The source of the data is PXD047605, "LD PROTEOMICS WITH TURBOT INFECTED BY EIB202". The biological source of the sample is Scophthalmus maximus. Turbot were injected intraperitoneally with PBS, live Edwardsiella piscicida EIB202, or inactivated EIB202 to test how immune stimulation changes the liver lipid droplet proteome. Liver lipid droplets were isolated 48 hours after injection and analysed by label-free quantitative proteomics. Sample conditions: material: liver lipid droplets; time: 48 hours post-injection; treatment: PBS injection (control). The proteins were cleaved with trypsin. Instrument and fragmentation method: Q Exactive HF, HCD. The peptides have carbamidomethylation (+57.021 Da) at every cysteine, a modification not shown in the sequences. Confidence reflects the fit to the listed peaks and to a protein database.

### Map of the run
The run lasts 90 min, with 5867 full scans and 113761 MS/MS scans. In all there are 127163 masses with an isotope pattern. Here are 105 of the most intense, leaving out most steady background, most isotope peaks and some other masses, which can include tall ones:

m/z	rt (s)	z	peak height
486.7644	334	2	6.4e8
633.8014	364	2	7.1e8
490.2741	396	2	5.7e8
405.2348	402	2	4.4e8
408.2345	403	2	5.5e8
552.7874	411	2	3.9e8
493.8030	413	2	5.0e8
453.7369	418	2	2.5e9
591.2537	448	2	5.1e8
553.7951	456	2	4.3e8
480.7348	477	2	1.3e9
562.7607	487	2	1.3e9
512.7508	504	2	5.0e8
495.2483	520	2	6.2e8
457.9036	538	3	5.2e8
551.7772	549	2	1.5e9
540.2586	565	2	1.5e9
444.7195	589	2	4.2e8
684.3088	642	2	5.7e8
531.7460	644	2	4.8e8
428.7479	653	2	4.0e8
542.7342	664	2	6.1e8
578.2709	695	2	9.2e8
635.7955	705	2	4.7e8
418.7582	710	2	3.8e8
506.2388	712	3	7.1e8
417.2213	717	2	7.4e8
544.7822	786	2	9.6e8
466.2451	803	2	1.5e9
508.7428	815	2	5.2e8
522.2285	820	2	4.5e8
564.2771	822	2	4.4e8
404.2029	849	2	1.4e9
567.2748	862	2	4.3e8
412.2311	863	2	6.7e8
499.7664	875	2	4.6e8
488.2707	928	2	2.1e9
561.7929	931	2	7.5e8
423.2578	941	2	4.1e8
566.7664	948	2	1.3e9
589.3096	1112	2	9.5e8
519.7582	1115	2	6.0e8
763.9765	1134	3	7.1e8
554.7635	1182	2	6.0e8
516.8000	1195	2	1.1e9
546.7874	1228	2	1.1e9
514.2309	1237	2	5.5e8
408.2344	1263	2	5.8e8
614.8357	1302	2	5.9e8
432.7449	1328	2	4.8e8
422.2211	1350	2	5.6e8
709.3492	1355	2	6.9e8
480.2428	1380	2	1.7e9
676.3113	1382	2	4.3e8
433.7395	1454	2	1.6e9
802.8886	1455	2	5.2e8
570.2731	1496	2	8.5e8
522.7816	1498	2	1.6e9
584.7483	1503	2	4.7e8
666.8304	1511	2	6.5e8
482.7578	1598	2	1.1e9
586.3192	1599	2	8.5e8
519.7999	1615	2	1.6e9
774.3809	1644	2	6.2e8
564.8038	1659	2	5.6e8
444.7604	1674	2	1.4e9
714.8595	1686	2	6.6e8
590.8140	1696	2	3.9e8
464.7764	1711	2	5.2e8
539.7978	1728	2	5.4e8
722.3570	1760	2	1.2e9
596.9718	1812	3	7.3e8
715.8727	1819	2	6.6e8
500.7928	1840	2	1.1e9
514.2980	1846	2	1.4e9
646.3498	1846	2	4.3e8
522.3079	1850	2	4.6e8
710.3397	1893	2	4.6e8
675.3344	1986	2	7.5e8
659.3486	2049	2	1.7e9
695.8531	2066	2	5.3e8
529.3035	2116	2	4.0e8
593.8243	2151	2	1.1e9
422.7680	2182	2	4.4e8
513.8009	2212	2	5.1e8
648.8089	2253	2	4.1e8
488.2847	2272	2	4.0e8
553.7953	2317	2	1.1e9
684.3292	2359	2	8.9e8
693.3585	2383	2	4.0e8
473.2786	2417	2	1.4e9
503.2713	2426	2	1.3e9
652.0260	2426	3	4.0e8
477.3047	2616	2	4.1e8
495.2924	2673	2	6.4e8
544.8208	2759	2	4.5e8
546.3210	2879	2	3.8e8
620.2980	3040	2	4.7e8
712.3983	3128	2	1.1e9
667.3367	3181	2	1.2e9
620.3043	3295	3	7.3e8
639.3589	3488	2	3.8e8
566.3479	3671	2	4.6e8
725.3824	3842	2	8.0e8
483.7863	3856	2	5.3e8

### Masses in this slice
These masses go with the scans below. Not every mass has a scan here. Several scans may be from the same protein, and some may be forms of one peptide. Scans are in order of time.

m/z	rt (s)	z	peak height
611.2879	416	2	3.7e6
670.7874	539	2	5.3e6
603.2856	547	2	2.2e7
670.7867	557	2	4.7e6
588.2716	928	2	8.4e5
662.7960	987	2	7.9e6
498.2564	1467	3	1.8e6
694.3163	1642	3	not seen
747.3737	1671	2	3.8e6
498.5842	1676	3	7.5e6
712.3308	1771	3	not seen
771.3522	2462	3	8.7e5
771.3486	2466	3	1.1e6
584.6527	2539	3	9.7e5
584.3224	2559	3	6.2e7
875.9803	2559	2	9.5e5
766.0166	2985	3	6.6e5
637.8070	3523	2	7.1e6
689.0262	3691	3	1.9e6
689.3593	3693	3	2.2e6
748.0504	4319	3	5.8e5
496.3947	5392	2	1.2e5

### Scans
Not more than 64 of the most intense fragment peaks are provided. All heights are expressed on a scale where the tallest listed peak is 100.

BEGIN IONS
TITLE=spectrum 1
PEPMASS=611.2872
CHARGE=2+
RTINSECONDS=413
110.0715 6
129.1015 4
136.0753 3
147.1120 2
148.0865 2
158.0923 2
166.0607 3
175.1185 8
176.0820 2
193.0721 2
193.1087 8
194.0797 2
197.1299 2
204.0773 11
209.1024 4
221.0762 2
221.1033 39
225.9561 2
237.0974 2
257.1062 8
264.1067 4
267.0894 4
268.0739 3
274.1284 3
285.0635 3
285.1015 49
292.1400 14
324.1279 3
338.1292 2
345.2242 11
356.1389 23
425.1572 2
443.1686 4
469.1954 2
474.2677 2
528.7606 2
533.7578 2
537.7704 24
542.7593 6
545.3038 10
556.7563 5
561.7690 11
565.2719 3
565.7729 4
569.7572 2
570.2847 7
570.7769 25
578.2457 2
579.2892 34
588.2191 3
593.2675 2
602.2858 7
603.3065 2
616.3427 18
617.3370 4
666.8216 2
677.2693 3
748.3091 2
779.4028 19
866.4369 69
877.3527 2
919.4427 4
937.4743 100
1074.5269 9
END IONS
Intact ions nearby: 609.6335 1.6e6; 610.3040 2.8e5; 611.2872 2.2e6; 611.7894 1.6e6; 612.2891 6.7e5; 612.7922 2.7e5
Possible peptides:
1. M[Oxidation]HASYAAEGLR: near certain, 99%
Peak assignments: 110.0715 = immonium H, 136.0753 = immonium Y, 158.0923 = y1-NH3, 175.1185 = y1, 209.1024 = internal-HA, 221.1033 = b2-CH4SO, 257.1062 = a2, 267.0894 = b2-H2O, 285.1015 = b2, 292.1400 = b3-CH4SO, 338.1292 = b3-H2O, 345.2242 = y3, 356.1389 = b3, 425.1572 = b4-H2O, 443.1686 = b4, 474.2677 = y4, 528.7606 = y10-H2O 2+, 537.7704 = y10 2+, 545.3038 = y5, 579.2892 = parent-CH4SO 2+, 588.2191 = b5-H2O, 602.2858 = parent-H2O 2+, 616.3427 = y6, 677.2693 = b6, 748.3091 = b7, 779.4028 = y7, 866.4369 = y8, 877.3527 = b8, 937.4743 = y9, 1074.5269 = y10

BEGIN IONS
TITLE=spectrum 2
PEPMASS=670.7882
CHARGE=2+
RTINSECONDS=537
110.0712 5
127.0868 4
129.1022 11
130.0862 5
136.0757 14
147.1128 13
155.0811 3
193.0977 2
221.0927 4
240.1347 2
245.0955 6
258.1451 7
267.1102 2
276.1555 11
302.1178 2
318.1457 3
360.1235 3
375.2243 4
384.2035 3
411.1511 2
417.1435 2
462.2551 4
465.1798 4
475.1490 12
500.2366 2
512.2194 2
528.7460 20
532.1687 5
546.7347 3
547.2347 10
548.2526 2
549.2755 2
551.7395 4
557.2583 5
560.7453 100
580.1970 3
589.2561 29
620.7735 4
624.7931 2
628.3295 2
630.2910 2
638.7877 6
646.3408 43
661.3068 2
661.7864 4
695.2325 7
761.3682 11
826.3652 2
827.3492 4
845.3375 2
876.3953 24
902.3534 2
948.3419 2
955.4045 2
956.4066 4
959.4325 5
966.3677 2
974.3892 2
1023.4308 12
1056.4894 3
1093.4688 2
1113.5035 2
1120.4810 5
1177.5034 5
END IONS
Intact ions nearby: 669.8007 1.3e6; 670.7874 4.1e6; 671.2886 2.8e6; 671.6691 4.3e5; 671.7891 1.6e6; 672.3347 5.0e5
Possible peptides:
1. YGPM[Oxidation]DDPSSVEK: near certain, 99%
Peak assignments: 127.0868 = internal-GP-CO, 129.1022 = y1-H2O, 130.0862 = y1-NH3, 136.0757 = immonium Y, 147.1128 = y1, 155.0811 = internal-GP, 193.0977 = a2, 221.0927 = b2, 245.0955 = internal-PM[Oxidation], 258.1451 = y2-H2O, 276.1555 = y2, 302.1178 = internal-GPM[Oxidation], 318.1457 = b3, 360.1235 = internal-PM[Oxidation]D, 375.2243 = y3, 417.1435 = internal-GPM[Oxidation]D, 462.2551 = y4, 465.1798 = b4, 475.1490 = internal-PM[Oxidation]DD, 500.2366 = internal-PSSVE, 512.2194 = y9 2+, 528.7460 = y10-CH4SO 2+, 551.7395 = y10-H2O 2+, 557.2583 = y11-CH4SO 2+, 560.7453 = y10 2+, 589.2561 = y11 2+, 628.3295 = y6-H2O, 638.7877 = parent-CH4SO 2+, 646.3408 = y6, 661.7864 = parent-H2O 2+, 695.2325 = b6, 761.3682 = y7, 876.3953 = y8, 902.3534 = b9-CH4SO, 948.3419 = b9-H2O, 959.4325 = y9-CH4SO, 1023.4308 = y9, 1056.4894 = y10-CH4SO, 1113.5035 = y11-CH4SO, 1120.4810 = y10, 1177.5034 = y11

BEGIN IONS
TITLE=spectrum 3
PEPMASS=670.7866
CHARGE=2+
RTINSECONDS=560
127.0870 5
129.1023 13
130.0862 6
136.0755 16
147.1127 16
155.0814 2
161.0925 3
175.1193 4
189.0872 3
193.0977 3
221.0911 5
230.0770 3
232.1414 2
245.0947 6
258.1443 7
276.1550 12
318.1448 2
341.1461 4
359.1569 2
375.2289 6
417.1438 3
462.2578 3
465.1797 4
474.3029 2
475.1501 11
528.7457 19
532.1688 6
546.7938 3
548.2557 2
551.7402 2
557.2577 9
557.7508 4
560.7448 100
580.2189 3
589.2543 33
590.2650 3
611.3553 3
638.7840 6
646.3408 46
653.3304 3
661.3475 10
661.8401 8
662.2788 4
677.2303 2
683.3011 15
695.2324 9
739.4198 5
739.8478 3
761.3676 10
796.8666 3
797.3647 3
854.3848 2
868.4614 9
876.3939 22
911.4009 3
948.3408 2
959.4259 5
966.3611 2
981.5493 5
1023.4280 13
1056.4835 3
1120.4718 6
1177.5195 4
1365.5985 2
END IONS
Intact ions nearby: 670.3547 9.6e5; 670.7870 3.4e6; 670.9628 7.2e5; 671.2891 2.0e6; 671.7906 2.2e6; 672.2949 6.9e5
The same precursor as scan 2 and at about the same time. The peaks in common include scan 2's y4, y6, y7, y8, y9, y10, y10 2+ and y11 2+.
Possible peptides:
1. YGPM[Oxidation]DDPSSVEK: near certain, 99%
Peak assignments: 127.0870 = internal-GP-CO, 129.1023 = y1-H2O, 130.0862 = y1-NH3, 136.0755 = immonium Y, 147.1127 = y1, 155.0814 = internal-GP, 193.0977 = a2, 221.0911 = b2, 245.0947 = internal-PM[Oxidation], 258.1443 = y2-H2O, 276.1550 = y2, 318.1448 = b3, 417.1438 = internal-GPM[Oxidation]D, 462.2578 = y4, 465.1797 = b4, 475.1501 = internal-PM[Oxidation]DD, 528.7457 = y10-CH4SO 2+, 551.7402 = y10-H2O 2+, 557.2577 = y11-CH4SO 2+, 560.7448 = y10 2+, 589.2543 = y11 2+, 638.7840 = parent-CH4SO 2+, 646.3408 = y6, 662.2788 = parent-NH3 2+, 695.2324 = b6, 761.3676 = y7, 876.3939 = y8, 948.3408 = b9-H2O, 959.4259 = y9-CH4SO, 1023.4280 = y9, 1056.4835 = y10-CH4SO, 1120.4718 = y10
Apparently also in the isolation window: ETQIEQHVTVR, 2+, precursor 670.36. Ions: 175.1193 = y1, 359.1569 = b3, 474.3029 = y4, 739.4198 = y6, 868.4614 = y7, 981.5493 = y8

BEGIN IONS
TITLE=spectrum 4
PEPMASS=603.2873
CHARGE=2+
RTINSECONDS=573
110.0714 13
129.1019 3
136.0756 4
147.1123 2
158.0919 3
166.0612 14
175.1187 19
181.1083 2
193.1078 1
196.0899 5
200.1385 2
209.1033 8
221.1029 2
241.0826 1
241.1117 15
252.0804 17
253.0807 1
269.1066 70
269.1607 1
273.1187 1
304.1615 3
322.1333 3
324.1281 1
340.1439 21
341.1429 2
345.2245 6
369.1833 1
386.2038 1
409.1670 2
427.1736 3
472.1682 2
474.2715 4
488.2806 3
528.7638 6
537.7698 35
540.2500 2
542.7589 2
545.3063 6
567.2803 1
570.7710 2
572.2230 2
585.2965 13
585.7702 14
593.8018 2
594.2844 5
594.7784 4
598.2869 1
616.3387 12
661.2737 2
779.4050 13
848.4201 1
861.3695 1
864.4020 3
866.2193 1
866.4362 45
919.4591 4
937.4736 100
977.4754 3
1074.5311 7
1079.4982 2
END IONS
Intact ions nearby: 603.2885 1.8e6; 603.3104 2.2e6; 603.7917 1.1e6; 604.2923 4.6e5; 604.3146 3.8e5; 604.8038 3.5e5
Relative to scan 1, the neutral mass is about 16.00 Da lighter. Shared peaks include scan 1's y4, y5, y6, y7, y8, y9, y10 and y10 2+. Moved by the same mass: scan 1's b2 to 269.1066, b3 to 340.1439, b4 to 427.1736, b6 to 661.2737.
Possible peptides:
1. MHASYAAEGLR: very likely, 90%
Peak assignments: 110.0714 = immonium H, 136.0756 = immonium Y, 158.0919 = y1-NH3, 175.1187 = y1, 181.1083 = internal-HA-CO, 209.1033 = internal-HA, 241.1117 = a2, 269.1066 = b2, 322.1333 = b3-H2O, 340.1439 = b3, 345.2245 = y3, 409.1670 = b4-H2O, 427.1736 = b4, 474.2715 = y4, 528.7638 = y10-H2O 2+, 537.7698 = y10 2+, 545.3063 = y5, 572.2230 = b5-H2O, 594.2844 = parent-H2O 2+, 594.7784 = parent-NH3 2+, 616.3387 = y6, 661.2737 = b6, 779.4050 = y7, 848.4201 = y8-H2O, 866.4362 = y8, 919.4591 = y9-H2O, 937.4736 = y9, 1074.5311 = y10

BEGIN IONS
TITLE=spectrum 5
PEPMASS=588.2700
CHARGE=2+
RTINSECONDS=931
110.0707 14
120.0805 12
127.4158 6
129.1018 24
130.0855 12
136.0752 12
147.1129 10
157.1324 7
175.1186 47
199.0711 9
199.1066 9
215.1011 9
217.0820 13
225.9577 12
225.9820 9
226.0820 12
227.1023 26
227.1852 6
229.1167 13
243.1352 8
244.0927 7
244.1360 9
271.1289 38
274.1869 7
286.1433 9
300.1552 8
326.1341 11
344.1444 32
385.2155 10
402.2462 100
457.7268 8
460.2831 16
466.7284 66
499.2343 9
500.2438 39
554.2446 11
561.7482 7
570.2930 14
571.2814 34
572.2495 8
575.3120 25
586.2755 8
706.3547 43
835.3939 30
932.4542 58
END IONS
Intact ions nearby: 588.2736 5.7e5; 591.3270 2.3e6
Possible peptides:
1. ENPEMDSVVR: near certain, 99%
Peak assignments: 175.1186 = y1, 226.0820 = b2-H2O, 244.0927 = b2, 274.1869 = y2, 457.7268 = y8-H2O 2+, 460.2831 = y4, 466.7284 = y8 2+, 575.3120 = y5, 706.3547 = y6, 835.3939 = y7, 932.4542 = y8

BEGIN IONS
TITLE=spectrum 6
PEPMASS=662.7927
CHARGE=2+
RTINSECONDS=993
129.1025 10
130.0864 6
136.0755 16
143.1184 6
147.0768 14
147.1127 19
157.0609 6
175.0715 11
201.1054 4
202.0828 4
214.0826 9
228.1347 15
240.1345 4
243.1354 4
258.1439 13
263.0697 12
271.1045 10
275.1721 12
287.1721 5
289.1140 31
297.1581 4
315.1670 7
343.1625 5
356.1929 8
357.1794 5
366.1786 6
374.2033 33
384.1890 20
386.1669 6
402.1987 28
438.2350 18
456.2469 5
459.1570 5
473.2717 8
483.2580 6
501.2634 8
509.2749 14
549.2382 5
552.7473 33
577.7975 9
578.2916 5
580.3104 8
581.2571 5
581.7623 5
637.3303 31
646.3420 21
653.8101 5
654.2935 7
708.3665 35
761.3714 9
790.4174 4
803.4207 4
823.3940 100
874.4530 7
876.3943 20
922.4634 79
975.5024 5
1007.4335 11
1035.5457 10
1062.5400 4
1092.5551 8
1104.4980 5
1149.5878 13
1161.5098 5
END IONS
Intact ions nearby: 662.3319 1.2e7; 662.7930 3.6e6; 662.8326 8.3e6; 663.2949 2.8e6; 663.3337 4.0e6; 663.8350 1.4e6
Relative to scan 3, this peptide measures about 15.99 Da lighter. The peaks in common include that scan's y1, y6, y7 and y8. Shifted by that mass, divided by the ion's charge: that scan's y9 to 1007.4335, y10 2+ to 552.7473, y11 2+ to 581.2571.
Possible peptides:
1. YGPMDDPSSVEK: near certain, 99%
Peak assignments: 129.1025 = y1-H2O, 130.0864 = y1-NH3, 136.0755 = immonium Y, 147.1127 = y1, 258.1439 = y2-H2O, 552.7473 = y10 2+, 581.2571 = y11 2+, 581.7623 = y11 2+ 13C, 646.3420 = y6, 761.3714 = y7, 876.3943 = y8, 1007.4335 = y9, 1161.5098 = y11
Apparently also in the isolation window: SSGGLVDAGAAYQK, 2+, precursor 662.33. Ions: 175.0715 = b2, 275.1721 = y2, 289.1140 = b4, 402.1987 = b5, 438.2350 = y3, 501.2634 = b6, 509.2749 = y4, 580.3104 = y5, 637.3303 = y6, 708.3665 = y7, 823.3940 = y8, 922.4634 = y9, 1035.5457 = y10, 1149.5878 = y12

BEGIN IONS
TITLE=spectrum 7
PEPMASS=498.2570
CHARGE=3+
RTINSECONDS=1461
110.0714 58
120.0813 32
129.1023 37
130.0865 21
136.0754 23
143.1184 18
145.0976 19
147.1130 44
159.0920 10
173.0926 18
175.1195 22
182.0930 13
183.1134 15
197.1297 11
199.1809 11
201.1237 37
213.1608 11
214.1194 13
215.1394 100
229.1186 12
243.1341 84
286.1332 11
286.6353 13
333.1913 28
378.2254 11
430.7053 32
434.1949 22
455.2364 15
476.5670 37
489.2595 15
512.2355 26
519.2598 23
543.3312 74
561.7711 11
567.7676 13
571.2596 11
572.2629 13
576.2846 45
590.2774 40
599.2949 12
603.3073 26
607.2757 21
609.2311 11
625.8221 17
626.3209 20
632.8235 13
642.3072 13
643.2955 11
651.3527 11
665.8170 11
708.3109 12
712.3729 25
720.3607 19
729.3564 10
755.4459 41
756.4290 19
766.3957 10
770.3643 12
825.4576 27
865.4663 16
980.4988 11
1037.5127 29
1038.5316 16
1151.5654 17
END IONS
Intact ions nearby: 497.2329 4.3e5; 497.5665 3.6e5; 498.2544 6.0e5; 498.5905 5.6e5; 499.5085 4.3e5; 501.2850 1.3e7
Possible peptides:
1. IEVNGDNAHPLWK: near certain, 99%
Peak assignments: 110.0714 = immonium H, 129.1023 = y1-H2O, 130.0865 = y1-NH3, 147.1130 = y1, 159.0920 = immonium W, 215.1394 = a2, 243.1341 = b2, 333.1913 = y2, 519.2598 = y9 2+, 543.3312 = y4, 567.7676 = y10-NH3 2+, 576.2846 = y10 2+, 625.8221 = y11 2+, 626.3209 = y11 2+ 13C, 865.4663 = y7, 980.4988 = y8, 1037.5127 = y9, 1151.5654 = y10

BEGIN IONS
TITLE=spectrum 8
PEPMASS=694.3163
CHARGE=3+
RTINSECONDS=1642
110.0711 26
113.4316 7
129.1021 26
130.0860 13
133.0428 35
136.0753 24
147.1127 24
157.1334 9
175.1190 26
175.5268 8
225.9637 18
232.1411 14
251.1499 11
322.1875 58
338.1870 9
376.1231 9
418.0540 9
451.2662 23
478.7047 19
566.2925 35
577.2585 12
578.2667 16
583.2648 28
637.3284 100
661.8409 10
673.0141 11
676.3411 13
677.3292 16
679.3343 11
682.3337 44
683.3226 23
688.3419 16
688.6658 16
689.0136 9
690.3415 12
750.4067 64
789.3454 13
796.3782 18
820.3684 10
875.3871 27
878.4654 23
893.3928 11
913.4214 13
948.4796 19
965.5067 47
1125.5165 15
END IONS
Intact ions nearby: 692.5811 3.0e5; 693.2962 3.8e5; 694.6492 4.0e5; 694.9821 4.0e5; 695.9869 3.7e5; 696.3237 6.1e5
Possible peptides:
1. IHNM[Oxidation]AVNCCSQLADLYR: near certain, 99%
Peak assignments: 110.0711 = immonium H, 133.0428 = immonium C(cam), 136.0753 = immonium Y, 175.1190 = y1, 251.1499 = b2, 338.1870 = y2, 451.2662 = y3, 478.7047 = b8 2+, 566.2925 = y4, 583.2648 = b5, 637.3284 = y5, 682.3337 = b6, 750.4067 = y6, 796.3782 = b7, 878.4654 = y7, 948.4796 = y8-NH3, 965.5067 = y8

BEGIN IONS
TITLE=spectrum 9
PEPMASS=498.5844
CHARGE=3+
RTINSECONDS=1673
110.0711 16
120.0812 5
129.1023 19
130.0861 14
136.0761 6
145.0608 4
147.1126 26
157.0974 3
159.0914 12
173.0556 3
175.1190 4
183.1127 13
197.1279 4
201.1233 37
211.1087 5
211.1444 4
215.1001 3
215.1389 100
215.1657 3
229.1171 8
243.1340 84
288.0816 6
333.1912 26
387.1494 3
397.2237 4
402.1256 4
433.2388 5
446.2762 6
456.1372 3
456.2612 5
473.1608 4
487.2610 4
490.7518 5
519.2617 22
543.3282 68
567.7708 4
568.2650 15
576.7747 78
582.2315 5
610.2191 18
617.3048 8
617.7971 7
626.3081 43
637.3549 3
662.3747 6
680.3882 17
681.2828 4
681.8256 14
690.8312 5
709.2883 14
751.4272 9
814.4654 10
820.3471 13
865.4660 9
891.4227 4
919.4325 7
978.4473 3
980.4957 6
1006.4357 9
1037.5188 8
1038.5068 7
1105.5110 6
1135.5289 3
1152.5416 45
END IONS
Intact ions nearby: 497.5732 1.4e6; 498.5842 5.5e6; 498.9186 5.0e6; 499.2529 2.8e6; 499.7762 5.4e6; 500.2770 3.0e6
Compared with scan 7, this peptide measures about 0.98 Da heavier. The peaks in common include that scan's b2, y1, y2, y4, y7, y8, y9 and y9 2+. Shifted by that mass, divided by the ion's charge: that scan's y10 to 1152.5416, y10 2+ to 576.7747, y11 2+ to 626.3081.
Possible peptides:
1. IEVN[Deamidated]GDNAHPLWK: near certain, 99%
Peak assignments: 110.0711 = immonium H, 129.1023 = y1-H2O, 130.0861 = y1-NH3, 145.0608 = internal-N[Deamidated]G-CO, 147.1126 = y1, 159.0914 = immonium W, 173.0556 = internal-N[Deamidated]G, 201.1233 = internal-EV-CO, 211.1087 = internal-EV-H2O, 211.1444 = internal-PL, 215.1389 = a2, 229.1171 = internal-EV, 243.1340 = b2, 288.0816 = internal-N[Deamidated]GD, 333.1912 = y2, 387.1494 = internal-VN[Deamidated]GD, 397.2237 = internal-PLW, 402.1256 = internal-N[Deamidated]GDN, 433.2388 = y7 2+, 446.2762 = y3, 490.7518 = y8 2+, 519.2617 = y9 2+, 543.3282 = y4, 567.7708 = y10-H2O 2+, 568.2650 = y10-NH3 2+, 576.7747 = y10 2+, 617.3048 = y11-H2O 2+, 617.7971 = y11-NH3 2+, 626.3081 = y11 2+, 680.3882 = y5, 681.8256 = y12-H2O 2+, 690.8312 = y12 2+, 751.4272 = y6, 865.4660 = y7, 980.4957 = y8, 1037.5188 = y9, 1152.5416 = y10

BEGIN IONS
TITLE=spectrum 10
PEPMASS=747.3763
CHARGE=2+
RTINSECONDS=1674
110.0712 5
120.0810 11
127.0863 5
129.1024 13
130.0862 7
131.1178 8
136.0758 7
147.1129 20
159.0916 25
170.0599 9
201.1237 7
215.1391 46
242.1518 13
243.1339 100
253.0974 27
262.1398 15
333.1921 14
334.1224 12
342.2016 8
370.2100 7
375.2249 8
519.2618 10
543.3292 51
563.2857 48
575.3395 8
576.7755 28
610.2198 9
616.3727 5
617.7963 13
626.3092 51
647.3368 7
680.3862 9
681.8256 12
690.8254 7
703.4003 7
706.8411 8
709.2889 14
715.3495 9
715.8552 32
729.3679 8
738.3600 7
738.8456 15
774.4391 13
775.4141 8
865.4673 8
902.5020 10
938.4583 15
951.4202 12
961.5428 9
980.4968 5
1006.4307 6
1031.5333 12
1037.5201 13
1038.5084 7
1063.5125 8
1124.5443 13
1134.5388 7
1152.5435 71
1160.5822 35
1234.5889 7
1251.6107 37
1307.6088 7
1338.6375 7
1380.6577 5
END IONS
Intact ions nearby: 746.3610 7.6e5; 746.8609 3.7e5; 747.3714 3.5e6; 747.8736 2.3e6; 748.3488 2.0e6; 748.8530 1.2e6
The same neutral mass as scan 9, in a different charge state and at about the same time. Recurring here: scan 9's y7, y8, y9, y9 2+, y10, y10 2+, y11 2+ and y12 2+.
Possible peptides:
1. IEVN[Deamidated]GDNAHPLWK: near certain, 99%
Peak assignments: 110.0712 = immonium H, 129.1024 = y1-H2O, 130.0862 = y1-NH3, 147.1129 = y1, 159.0916 = immonium W, 215.1391 = a2, 243.1339 = b2, 333.1921 = y2, 342.2016 = b3, 519.2618 = y9 2+, 543.3292 = y4, 576.7755 = y10 2+, 617.7963 = y11-NH3 2+, 626.3092 = y11 2+, 680.3862 = y5, 681.8256 = y12-H2O 2+, 690.8254 = y12 2+, 865.4673 = y7, 951.4202 = b9, 980.4968 = y8, 1037.5201 = y9, 1134.5388 = y10-H2O, 1152.5435 = y10, 1234.5889 = y11-NH3, 1251.6107 = y11, 1380.6577 = y12

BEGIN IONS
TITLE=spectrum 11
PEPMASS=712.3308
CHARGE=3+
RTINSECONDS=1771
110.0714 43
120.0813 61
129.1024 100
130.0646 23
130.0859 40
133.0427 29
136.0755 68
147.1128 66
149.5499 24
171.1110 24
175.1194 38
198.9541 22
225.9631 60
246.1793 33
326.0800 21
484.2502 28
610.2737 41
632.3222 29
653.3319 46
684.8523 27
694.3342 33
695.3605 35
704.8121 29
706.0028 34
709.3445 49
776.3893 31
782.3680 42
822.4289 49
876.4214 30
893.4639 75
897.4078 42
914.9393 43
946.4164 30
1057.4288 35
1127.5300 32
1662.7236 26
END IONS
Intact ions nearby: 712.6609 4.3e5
Possible peptides:
1. QAHLCVLAANCDEPM[Oxidation]YVK: near certain, 99%
Peak assignments: 110.0714 = immonium H, 129.1024 = y1-H2O, 130.0859 = y1-NH3, 133.0427 = immonium C(cam), 136.0755 = immonium Y, 147.1128 = y1, 246.1793 = y2, 610.2737 = b5, 653.3319 = y5, 704.8121 = y12-H2O 2+, 709.3445 = b6, 782.3680 = y6, 822.4289 = b7, 893.4639 = b8, 897.4078 = y7, 1057.4288 = y8, 1662.7236 = b15-CH4SO

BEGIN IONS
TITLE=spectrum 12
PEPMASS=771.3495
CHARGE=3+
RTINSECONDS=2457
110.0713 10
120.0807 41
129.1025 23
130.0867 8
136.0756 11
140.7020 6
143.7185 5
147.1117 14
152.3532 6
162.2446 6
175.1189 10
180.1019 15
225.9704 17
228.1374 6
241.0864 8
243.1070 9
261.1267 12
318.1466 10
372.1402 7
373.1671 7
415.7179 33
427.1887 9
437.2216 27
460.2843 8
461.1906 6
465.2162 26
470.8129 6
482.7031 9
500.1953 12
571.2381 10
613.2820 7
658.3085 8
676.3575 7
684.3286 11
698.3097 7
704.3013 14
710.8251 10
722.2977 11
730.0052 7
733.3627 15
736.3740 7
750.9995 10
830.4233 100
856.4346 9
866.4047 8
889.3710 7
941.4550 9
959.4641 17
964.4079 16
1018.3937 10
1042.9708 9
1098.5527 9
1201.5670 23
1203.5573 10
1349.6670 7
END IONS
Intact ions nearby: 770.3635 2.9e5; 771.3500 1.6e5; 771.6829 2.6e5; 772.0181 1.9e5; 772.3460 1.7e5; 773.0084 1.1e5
Possible peptides:
1. IM[Oxidation]GFPCNQFGGQEPGTDAEIK: near certain, 99%
Peak assignments: 120.0807 = immonium F, 129.1025 = y1-H2O, 130.0867 = y1-NH3, 147.1117 = y1, 243.1070 = internal-NQ, 261.1267 = b2, 318.1466 = b3, 415.7179 = y8 2+, 437.2216 = a4, 460.2843 = y4, 465.2162 = b4, 571.2381 = internal-PGTDAE, 676.3575 = y6, 704.3013 = b6-H2O, 722.2977 = b6, 733.3627 = y7, 830.4233 = y8, 941.4550 = y9-H2O, 959.4641 = y9, 964.4079 = b8, 1201.5670 = y12

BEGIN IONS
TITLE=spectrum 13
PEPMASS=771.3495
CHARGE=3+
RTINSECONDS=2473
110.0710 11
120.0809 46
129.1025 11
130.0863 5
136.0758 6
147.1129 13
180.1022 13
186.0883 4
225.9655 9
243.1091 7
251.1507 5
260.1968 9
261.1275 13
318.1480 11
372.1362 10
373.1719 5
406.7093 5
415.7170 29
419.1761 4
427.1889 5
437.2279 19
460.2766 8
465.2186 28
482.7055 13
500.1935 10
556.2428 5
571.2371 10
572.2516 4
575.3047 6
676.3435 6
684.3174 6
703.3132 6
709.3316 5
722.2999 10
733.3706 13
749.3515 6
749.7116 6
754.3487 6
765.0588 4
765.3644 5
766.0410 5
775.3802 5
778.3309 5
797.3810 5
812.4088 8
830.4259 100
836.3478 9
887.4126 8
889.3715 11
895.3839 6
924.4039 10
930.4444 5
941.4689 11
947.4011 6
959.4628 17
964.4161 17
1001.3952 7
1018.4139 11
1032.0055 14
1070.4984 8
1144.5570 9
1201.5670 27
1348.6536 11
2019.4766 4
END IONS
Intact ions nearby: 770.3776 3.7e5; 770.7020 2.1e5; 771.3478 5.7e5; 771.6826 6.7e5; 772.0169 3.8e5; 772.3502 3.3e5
The same precursor as scan 12 and at about the same time. Shared peaks include that scan's y1, y4, y6, y7, y8, y8 2+, y9 and y12.
Possible peptides:
1. IM[Oxidation]GFPCNQFGGQEPGTDAEIK: near certain, 99%
Peak assignments: 120.0809 = immonium F, 129.1025 = y1-H2O, 130.0863 = y1-NH3, 147.1129 = y1, 186.0883 = internal-GQ, 243.1091 = internal-NQ, 260.1968 = y2, 261.1275 = b2, 318.1480 = b3, 372.1362 = internal-PCN, 406.7093 = y8-H2O 2+, 415.7170 = y8 2+, 460.2766 = y4, 465.2186 = b4, 500.1935 = internal-PCNQ, 571.2371 = internal-PGTDAE, 575.3047 = y5, 676.3435 = y6, 722.2999 = b6, 733.3706 = y7, 812.4088 = y8-H2O, 830.4259 = y8, 836.3478 = b7, 924.4039 = y17 2+, 941.4689 = y9-H2O, 959.4628 = y9, 964.4161 = b8, 1070.4984 = y10-NH3, 1144.5570 = y11, 1201.5670 = y12, 1348.6536 = y13

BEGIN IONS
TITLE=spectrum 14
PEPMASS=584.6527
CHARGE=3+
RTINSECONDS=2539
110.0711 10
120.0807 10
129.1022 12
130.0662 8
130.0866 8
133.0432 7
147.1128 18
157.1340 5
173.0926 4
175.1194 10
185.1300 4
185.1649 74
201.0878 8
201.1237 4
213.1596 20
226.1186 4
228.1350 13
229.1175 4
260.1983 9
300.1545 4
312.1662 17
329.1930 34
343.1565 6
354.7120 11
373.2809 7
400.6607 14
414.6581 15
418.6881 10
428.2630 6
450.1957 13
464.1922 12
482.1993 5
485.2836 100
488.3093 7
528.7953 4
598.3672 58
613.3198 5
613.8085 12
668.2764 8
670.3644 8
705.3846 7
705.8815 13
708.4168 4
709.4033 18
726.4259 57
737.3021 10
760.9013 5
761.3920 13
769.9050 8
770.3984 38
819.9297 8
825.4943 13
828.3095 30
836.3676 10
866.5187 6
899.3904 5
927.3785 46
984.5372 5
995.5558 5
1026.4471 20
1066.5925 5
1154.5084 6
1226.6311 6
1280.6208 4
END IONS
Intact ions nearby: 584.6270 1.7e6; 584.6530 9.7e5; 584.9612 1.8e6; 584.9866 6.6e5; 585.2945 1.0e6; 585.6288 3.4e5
Possible peptides:
1. LVEALCAEHQIN[Deamidated]LIK: near certain, 98%
Peak assignments: 110.0711 = immonium H, 129.1022 = y1-H2O, 130.0866 = y1-NH3, 133.0432 = immonium C(cam), 147.1128 = y1, 185.1649 = a2, 213.1596 = b2, 260.1983 = y2, 300.1545 = internal-VEA, 373.2809 = y3, 488.3093 = y4, 613.8085 = y10 2+, 670.3644 = y11 2+, 705.8815 = y12 2+, 761.3920 = y13-H2O 2+, 770.3984 = y13 2+, 819.9297 = y14 2+, 866.5187 = y7, 995.5558 = y8, 1066.5925 = y9, 1226.6311 = y10

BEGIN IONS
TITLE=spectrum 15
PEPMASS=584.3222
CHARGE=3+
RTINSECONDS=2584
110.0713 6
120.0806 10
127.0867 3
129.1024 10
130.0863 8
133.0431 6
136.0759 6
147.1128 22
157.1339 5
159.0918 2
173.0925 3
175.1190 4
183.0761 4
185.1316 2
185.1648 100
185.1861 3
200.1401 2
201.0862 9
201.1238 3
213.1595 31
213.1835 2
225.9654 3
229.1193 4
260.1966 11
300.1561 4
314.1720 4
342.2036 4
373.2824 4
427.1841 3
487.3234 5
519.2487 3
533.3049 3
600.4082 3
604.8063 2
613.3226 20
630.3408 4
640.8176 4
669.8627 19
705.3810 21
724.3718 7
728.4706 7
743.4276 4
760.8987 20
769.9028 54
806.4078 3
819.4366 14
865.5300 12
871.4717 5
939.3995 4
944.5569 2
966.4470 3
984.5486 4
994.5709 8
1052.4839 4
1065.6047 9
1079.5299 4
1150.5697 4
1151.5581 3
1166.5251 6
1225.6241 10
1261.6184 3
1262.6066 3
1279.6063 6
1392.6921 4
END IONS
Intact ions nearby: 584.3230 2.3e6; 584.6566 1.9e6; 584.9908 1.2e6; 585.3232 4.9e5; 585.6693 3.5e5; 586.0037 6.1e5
Against scan 14, the neutral mass is about 0.99 Da lighter. Recurring here: that scan's b2, y1, y2 and y3. Moved by the same mass: that scan's y4 to 487.3234, y7 to 865.5300, y8 to 994.5709, y9 to 1065.6047, y10 to 1225.6241.
Possible peptides:
1. LVEALCAEHQINLIK: near certain, 99%
Peak assignments: 110.0713 = immonium H, 129.1024 = y1-H2O, 130.0863 = y1-NH3, 133.0431 = immonium C(cam), 147.1128 = y1, 173.0925 = internal-EA-CO, 183.0761 = internal-EA-H2O, 185.1648 = a2, 201.0862 = internal-EA, 201.1238 = internal-VE-CO, 213.1595 = b2, 229.1193 = internal-VE, 260.1966 = y2, 300.1561 = internal-VEA, 314.1720 = internal-EAL, 342.2036 = b3, 373.2824 = y3, 487.3234 = y4, 533.3049 = y9 2+, 600.4082 = y5, 604.8063 = y10-NH3 2+, 613.3226 = y10 2+, 669.8627 = y11 2+, 705.3810 = y12 2+, 728.4706 = y6, 760.8987 = y13-H2O 2+, 769.9028 = y13 2+, 819.4366 = y14 2+, 865.5300 = y7, 994.5709 = y8, 1065.6047 = y9, 1151.5581 = b10, 1225.6241 = y10

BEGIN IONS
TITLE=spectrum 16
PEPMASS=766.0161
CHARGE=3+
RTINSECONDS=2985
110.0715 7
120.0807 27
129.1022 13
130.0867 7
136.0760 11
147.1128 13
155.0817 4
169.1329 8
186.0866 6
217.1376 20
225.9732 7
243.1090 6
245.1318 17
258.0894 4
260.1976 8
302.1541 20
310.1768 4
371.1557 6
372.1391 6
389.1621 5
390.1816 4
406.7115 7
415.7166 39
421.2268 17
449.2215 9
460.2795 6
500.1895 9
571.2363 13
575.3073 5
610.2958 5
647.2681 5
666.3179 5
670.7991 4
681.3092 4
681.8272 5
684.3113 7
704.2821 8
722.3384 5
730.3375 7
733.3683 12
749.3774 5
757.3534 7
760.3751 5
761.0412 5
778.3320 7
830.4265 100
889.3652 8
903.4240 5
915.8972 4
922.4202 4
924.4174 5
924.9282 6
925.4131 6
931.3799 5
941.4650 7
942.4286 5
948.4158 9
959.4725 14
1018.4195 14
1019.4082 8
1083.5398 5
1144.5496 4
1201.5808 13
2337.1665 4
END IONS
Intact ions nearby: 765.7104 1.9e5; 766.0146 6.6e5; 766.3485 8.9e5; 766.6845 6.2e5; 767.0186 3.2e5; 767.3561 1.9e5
Relative to scan 12, the neutral mass is about 16.00 Da lighter. Recurring here: that scan's y1, y4, y7, y8, y8 2+, y9 and y12. Moved by the same mass: scan 12's b2 to 245.1318, b3 to 302.1541, b4 to 449.2215, b8 to 948.4158.
Possible peptides:
1. IMGFPCNQFGGQEPGTDAEIK: near certain, 99%
Peak assignments: 120.0807 = immonium F, 129.1022 = y1-H2O, 130.0867 = y1-NH3, 147.1128 = y1, 155.0817 = internal-PG, 186.0866 = internal-GQ, 217.1376 = a2, 243.1090 = internal-NQ, 245.1318 = b2, 258.0894 = internal-PC, 260.1976 = y2, 302.1541 = b3, 371.1557 = internal-PGTD, 406.7115 = y8-H2O 2+, 415.7166 = y8 2+, 421.2268 = a4, 449.2215 = b4, 460.2795 = y4, 571.2363 = internal-PGTDAE, 575.3073 = y5, 666.3179 = y13-NH3 2+, 704.2821 = internal-PCNQFG, 730.3375 = y14-NH3 2+, 733.3683 = y7, 830.4265 = y8, 915.8972 = y17-NH3 2+, 924.4174 = y17 2+, 931.3799 = b8-NH3, 941.4650 = y9-H2O, 942.4286 = y9-NH3, 948.4158 = b8, 959.4725 = y9, 1144.5496 = y11, 1201.5808 = y12

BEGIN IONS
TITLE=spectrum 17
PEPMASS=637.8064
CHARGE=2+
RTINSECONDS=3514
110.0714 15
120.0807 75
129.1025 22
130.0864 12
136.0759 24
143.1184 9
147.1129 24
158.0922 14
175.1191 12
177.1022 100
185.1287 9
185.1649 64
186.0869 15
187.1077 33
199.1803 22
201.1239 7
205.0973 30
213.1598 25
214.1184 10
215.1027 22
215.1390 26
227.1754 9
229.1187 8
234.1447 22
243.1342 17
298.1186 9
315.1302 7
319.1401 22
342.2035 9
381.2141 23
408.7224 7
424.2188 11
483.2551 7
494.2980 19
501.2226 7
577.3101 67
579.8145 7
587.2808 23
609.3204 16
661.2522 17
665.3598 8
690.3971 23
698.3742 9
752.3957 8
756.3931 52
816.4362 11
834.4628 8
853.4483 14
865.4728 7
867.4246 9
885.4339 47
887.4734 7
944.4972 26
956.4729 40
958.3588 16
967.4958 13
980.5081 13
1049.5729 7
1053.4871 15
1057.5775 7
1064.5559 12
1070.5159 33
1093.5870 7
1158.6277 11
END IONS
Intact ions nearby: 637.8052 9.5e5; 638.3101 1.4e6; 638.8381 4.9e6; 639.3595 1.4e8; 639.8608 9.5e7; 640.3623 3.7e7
Possible peptides:
1. GFNAEFDLFSK: near certain, 99%
Peak assignments: 120.0807 = immonium F, 129.1025 = y1-H2O, 130.0864 = y1-NH3, 147.1129 = y1, 158.0922 = internal-NA-CO, 177.1022 = a2, 186.0869 = internal-NA, 201.1239 = internal-DL-CO, 205.0973 = b2, 229.1187 = internal-DL, 234.1447 = y2, 315.1302 = internal-NAE, 319.1401 = b3, 381.2141 = y3, 494.2980 = y4, 609.3204 = y5, 756.3931 = y6, 867.4246 = y7-H2O, 885.4339 = y7, 956.4729 = y8, 1053.4871 = y9-NH3, 1070.5159 = y9
Apparently also in the isolation window: LVEIVGSHDLGVGITLGAHQSIGFK, 4+, precursor 637.61. Ions: 213.1598 = b2, 342.2035 = b3, 816.4362 = y7, 887.4734 = y8, 944.4972 = y9, 1057.5775 = y10, 1158.6277 = y11

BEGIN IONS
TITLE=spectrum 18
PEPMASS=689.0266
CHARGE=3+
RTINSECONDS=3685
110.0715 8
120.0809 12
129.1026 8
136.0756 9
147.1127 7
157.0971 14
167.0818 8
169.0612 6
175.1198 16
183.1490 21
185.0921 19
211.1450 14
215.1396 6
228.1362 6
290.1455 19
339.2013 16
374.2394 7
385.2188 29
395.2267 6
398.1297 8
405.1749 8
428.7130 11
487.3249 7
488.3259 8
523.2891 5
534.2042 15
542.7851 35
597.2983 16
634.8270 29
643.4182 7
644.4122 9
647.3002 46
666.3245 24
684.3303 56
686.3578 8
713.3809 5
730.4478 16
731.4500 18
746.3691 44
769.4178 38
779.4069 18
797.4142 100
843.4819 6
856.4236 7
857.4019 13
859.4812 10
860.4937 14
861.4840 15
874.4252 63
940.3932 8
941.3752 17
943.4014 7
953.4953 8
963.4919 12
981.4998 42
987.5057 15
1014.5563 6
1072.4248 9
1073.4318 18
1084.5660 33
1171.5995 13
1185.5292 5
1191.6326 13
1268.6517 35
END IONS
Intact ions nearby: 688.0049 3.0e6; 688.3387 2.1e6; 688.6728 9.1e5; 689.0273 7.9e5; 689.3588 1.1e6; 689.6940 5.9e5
Possible peptides:
1. RLDPDSIPSPIQVIEDDR: near certain, 99%
Peak assignments: 157.0971 = internal-PS-CO, 167.0818 = internal-PS-H2O, 175.1198 = y1, 183.1490 = internal-IP-CO, 185.0921 = internal-PS, 211.1450 = internal-IP, 228.1362 = internal-QV, 290.1455 = y2, 339.2013 = internal-PIQ, 385.2188 = b3, 395.2267 = internal-IPSP, 405.1749 = y3, 428.7130 = y7-H2O 2+, 523.2891 = internal-PSPIQ, 542.7851 = y9 2+, 597.2983 = b5, 634.8270 = y11 2+, 647.3002 = y5, 666.3245 = b6-H2O, 684.3303 = b6, 746.3691 = y6, 769.4178 = a7, 779.4069 = b7-H2O, 797.4142 = b7, 856.4236 = y7-H2O, 857.4019 = y7-NH3, 874.4252 = y7, 963.4919 = b9-H2O, 981.4998 = b9, 987.5057 = y8, 1084.5660 = y9, 1171.5995 = y10, 1191.6326 = b11, 1268.6517 = y11

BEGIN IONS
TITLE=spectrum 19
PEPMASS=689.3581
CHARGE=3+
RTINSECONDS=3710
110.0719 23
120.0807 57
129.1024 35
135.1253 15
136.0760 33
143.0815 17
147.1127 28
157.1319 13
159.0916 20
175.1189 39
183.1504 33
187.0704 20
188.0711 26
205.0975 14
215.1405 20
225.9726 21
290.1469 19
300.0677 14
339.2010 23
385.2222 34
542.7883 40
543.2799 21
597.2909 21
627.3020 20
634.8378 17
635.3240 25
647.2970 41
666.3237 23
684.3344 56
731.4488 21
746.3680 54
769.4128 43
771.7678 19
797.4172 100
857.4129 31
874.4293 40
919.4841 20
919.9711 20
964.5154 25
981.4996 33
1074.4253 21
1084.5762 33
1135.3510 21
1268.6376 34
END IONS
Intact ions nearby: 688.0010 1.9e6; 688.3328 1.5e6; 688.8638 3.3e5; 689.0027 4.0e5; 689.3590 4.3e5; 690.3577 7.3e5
Possible peptides:
1. RLDPDSIPSPIQVIEDDR picked at isotope +1: near certain, 99%
Peak assignments: 175.1189 = y1, 290.1469 = y2, 339.2010 = internal-PIQ, 385.2222 = b3, 542.7883 = y9 2+, 597.2909 = b5, 634.8378 = y11 2+, 647.2970 = y5, 666.3237 = b6-H2O, 684.3344 = b6, 746.3680 = y6, 797.4172 = b7, 857.4129 = y7-NH3, 874.4293 = y7, 981.4996 = b9, 1084.5762 = y9, 1268.6376 = y11

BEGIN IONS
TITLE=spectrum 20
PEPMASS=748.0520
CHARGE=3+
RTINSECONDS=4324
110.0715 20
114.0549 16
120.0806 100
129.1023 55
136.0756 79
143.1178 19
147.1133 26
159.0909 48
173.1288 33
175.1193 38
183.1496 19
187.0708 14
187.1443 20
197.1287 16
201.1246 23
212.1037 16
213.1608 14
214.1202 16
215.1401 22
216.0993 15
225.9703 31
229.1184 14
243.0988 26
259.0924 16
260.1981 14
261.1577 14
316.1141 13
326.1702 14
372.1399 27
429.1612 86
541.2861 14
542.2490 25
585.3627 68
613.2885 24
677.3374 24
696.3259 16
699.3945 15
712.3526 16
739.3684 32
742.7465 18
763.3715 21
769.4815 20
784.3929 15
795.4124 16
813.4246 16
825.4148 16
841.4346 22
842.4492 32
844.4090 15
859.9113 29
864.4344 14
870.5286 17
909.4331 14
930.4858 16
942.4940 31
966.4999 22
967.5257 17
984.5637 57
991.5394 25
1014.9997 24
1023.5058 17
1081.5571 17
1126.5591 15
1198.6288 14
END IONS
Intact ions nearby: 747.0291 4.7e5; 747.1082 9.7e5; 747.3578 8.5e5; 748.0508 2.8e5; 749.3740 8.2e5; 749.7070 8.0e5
Possible peptides:
1. [Acetyl]-AEEGIAAGGVM[Oxidation]DVNTALPEVLK: very likely, 90%
Peak assignments: 114.0549 = b1, 129.1023 = y1-H2O, 147.1133 = y1, 214.1202 = internal-GGV, 243.0988 = b2, 260.1981 = y2, 316.1141 = internal-EEG, 326.1702 = internal-PEV, 372.1399 = b3, 429.1612 = b4, 542.2490 = b5, 585.3627 = y5, 613.2885 = b6, 769.4815 = y7, 842.4492 = y17-NH3 2+, 870.5286 = y8, 984.5637 = y9

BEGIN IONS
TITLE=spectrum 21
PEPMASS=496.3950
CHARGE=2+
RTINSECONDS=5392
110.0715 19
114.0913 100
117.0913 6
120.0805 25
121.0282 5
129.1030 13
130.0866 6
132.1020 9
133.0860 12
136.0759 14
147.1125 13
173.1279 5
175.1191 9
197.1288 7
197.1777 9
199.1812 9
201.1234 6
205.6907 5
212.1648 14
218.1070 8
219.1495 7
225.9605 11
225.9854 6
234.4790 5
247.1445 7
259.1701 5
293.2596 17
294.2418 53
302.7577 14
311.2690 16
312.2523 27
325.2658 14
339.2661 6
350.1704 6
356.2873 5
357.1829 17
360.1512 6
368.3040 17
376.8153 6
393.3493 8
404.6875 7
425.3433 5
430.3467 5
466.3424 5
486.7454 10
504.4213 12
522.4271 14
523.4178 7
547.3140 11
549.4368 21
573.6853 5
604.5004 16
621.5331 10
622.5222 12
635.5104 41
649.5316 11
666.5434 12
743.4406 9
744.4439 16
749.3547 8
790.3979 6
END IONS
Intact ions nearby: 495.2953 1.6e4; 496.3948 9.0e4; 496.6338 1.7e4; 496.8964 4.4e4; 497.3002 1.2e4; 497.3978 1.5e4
Possible peptides: no confident match

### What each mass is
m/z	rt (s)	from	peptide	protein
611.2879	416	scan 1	M[Oxidation]HASYAAEGLR	Glutathione peroxidase (A0A2U9BJX6)
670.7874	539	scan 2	YGPM[Oxidation]DDPSSVEK	Glutathione peroxidase (A0A2U9BJX6)
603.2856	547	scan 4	MHASYAAEGLR	Glutathione peroxidase (A0A2U9BJX6)
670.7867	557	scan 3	YGPM[Oxidation]DDPSSVEK	Glutathione peroxidase (A0A2U9BJX6)
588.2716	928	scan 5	ENPEMDSVVR	sec24c
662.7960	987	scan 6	YGPMDDPSSVEK	Glutathione peroxidase (A0A2U9BJX6)
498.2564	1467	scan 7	IEVNGDNAHPLWK	Glutathione peroxidase (A0A2U9BJX6)
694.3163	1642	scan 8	IHNM[Oxidation]AVNCCSQLADLYR	sec24c
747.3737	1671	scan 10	IEVN[Deamidated]GDNAHPLWK	Glutathione peroxidase (A0A2U9BJX6)
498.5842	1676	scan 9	IEVN[Deamidated]GDNAHPLWK	Glutathione peroxidase (A0A2U9BJX6)
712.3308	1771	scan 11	QAHLCVLAANCDEPM[Oxidation]YVK	40S ribosomal protein S12 (A0A6A4RWM8)
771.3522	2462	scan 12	IM[Oxidation]GFPCNQFGGQEPGTDAEIK	Glutathione peroxidase (A0A2U9BJX6)
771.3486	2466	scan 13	IM[Oxidation]GFPCNQFGGQEPGTDAEIK	Glutathione peroxidase (A0A2U9BJX6)
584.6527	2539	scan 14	LVEALCAEHQIN[Deamidated]LIK	40S ribosomal protein S12 (A0A6A4RWM8)
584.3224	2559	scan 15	LVEALCAEHQINLIK	40S ribosomal protein S12 (A0A6A4RWM8)
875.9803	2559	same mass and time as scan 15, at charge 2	LVEALCAEHQINLIK	40S ribosomal protein S12 (A0A6A4RWM8)
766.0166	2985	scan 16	IMGFPCNQFGGQEPGTDAEIK	Glutathione peroxidase (A0A2U9BJX6)
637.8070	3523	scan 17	GFNAEFDLFSK	Glutathione peroxidase (A0A2U9BJX6)
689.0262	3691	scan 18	RLDPDSIPSPIQVIEDDR	sec24c
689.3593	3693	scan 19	RLDPDSIPSPIQVIEDDR picked at isotope +1	sec24c
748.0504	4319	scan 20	[Acetyl]-AEEGIAAGGVM[Oxidation]DVNTALPEVLK	40S ribosomal protein S12 (A0A6A4RWM8)
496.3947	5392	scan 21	unassigned	-

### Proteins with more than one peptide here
- Scans 1, 2, 3, 4, 6, 7, 9, 10, 12, 13, 16 and 17: 5 peptides of Glutathione peroxidase (LOC118311442, A0A2U9BJX6). These scans cover residues 1-32, 37-60 and 95-106 of its 112 residues.
- Scans 5, 8, 18 and 19: 3 peptides of SEC24 homolog C, COPII coat complex component (sec24c, A0A8D2ZVN0). These scans cover residues 502-519, 718-727 and 1005-1021 of its 1272 residues.
- Scans 11, 14, 15 and 20: 3 peptides of 40S ribosomal protein S12 (F2P81_024111, A0A6A4RWM8). These scans cover residues 340-361 and 384-416 of its 470 residues.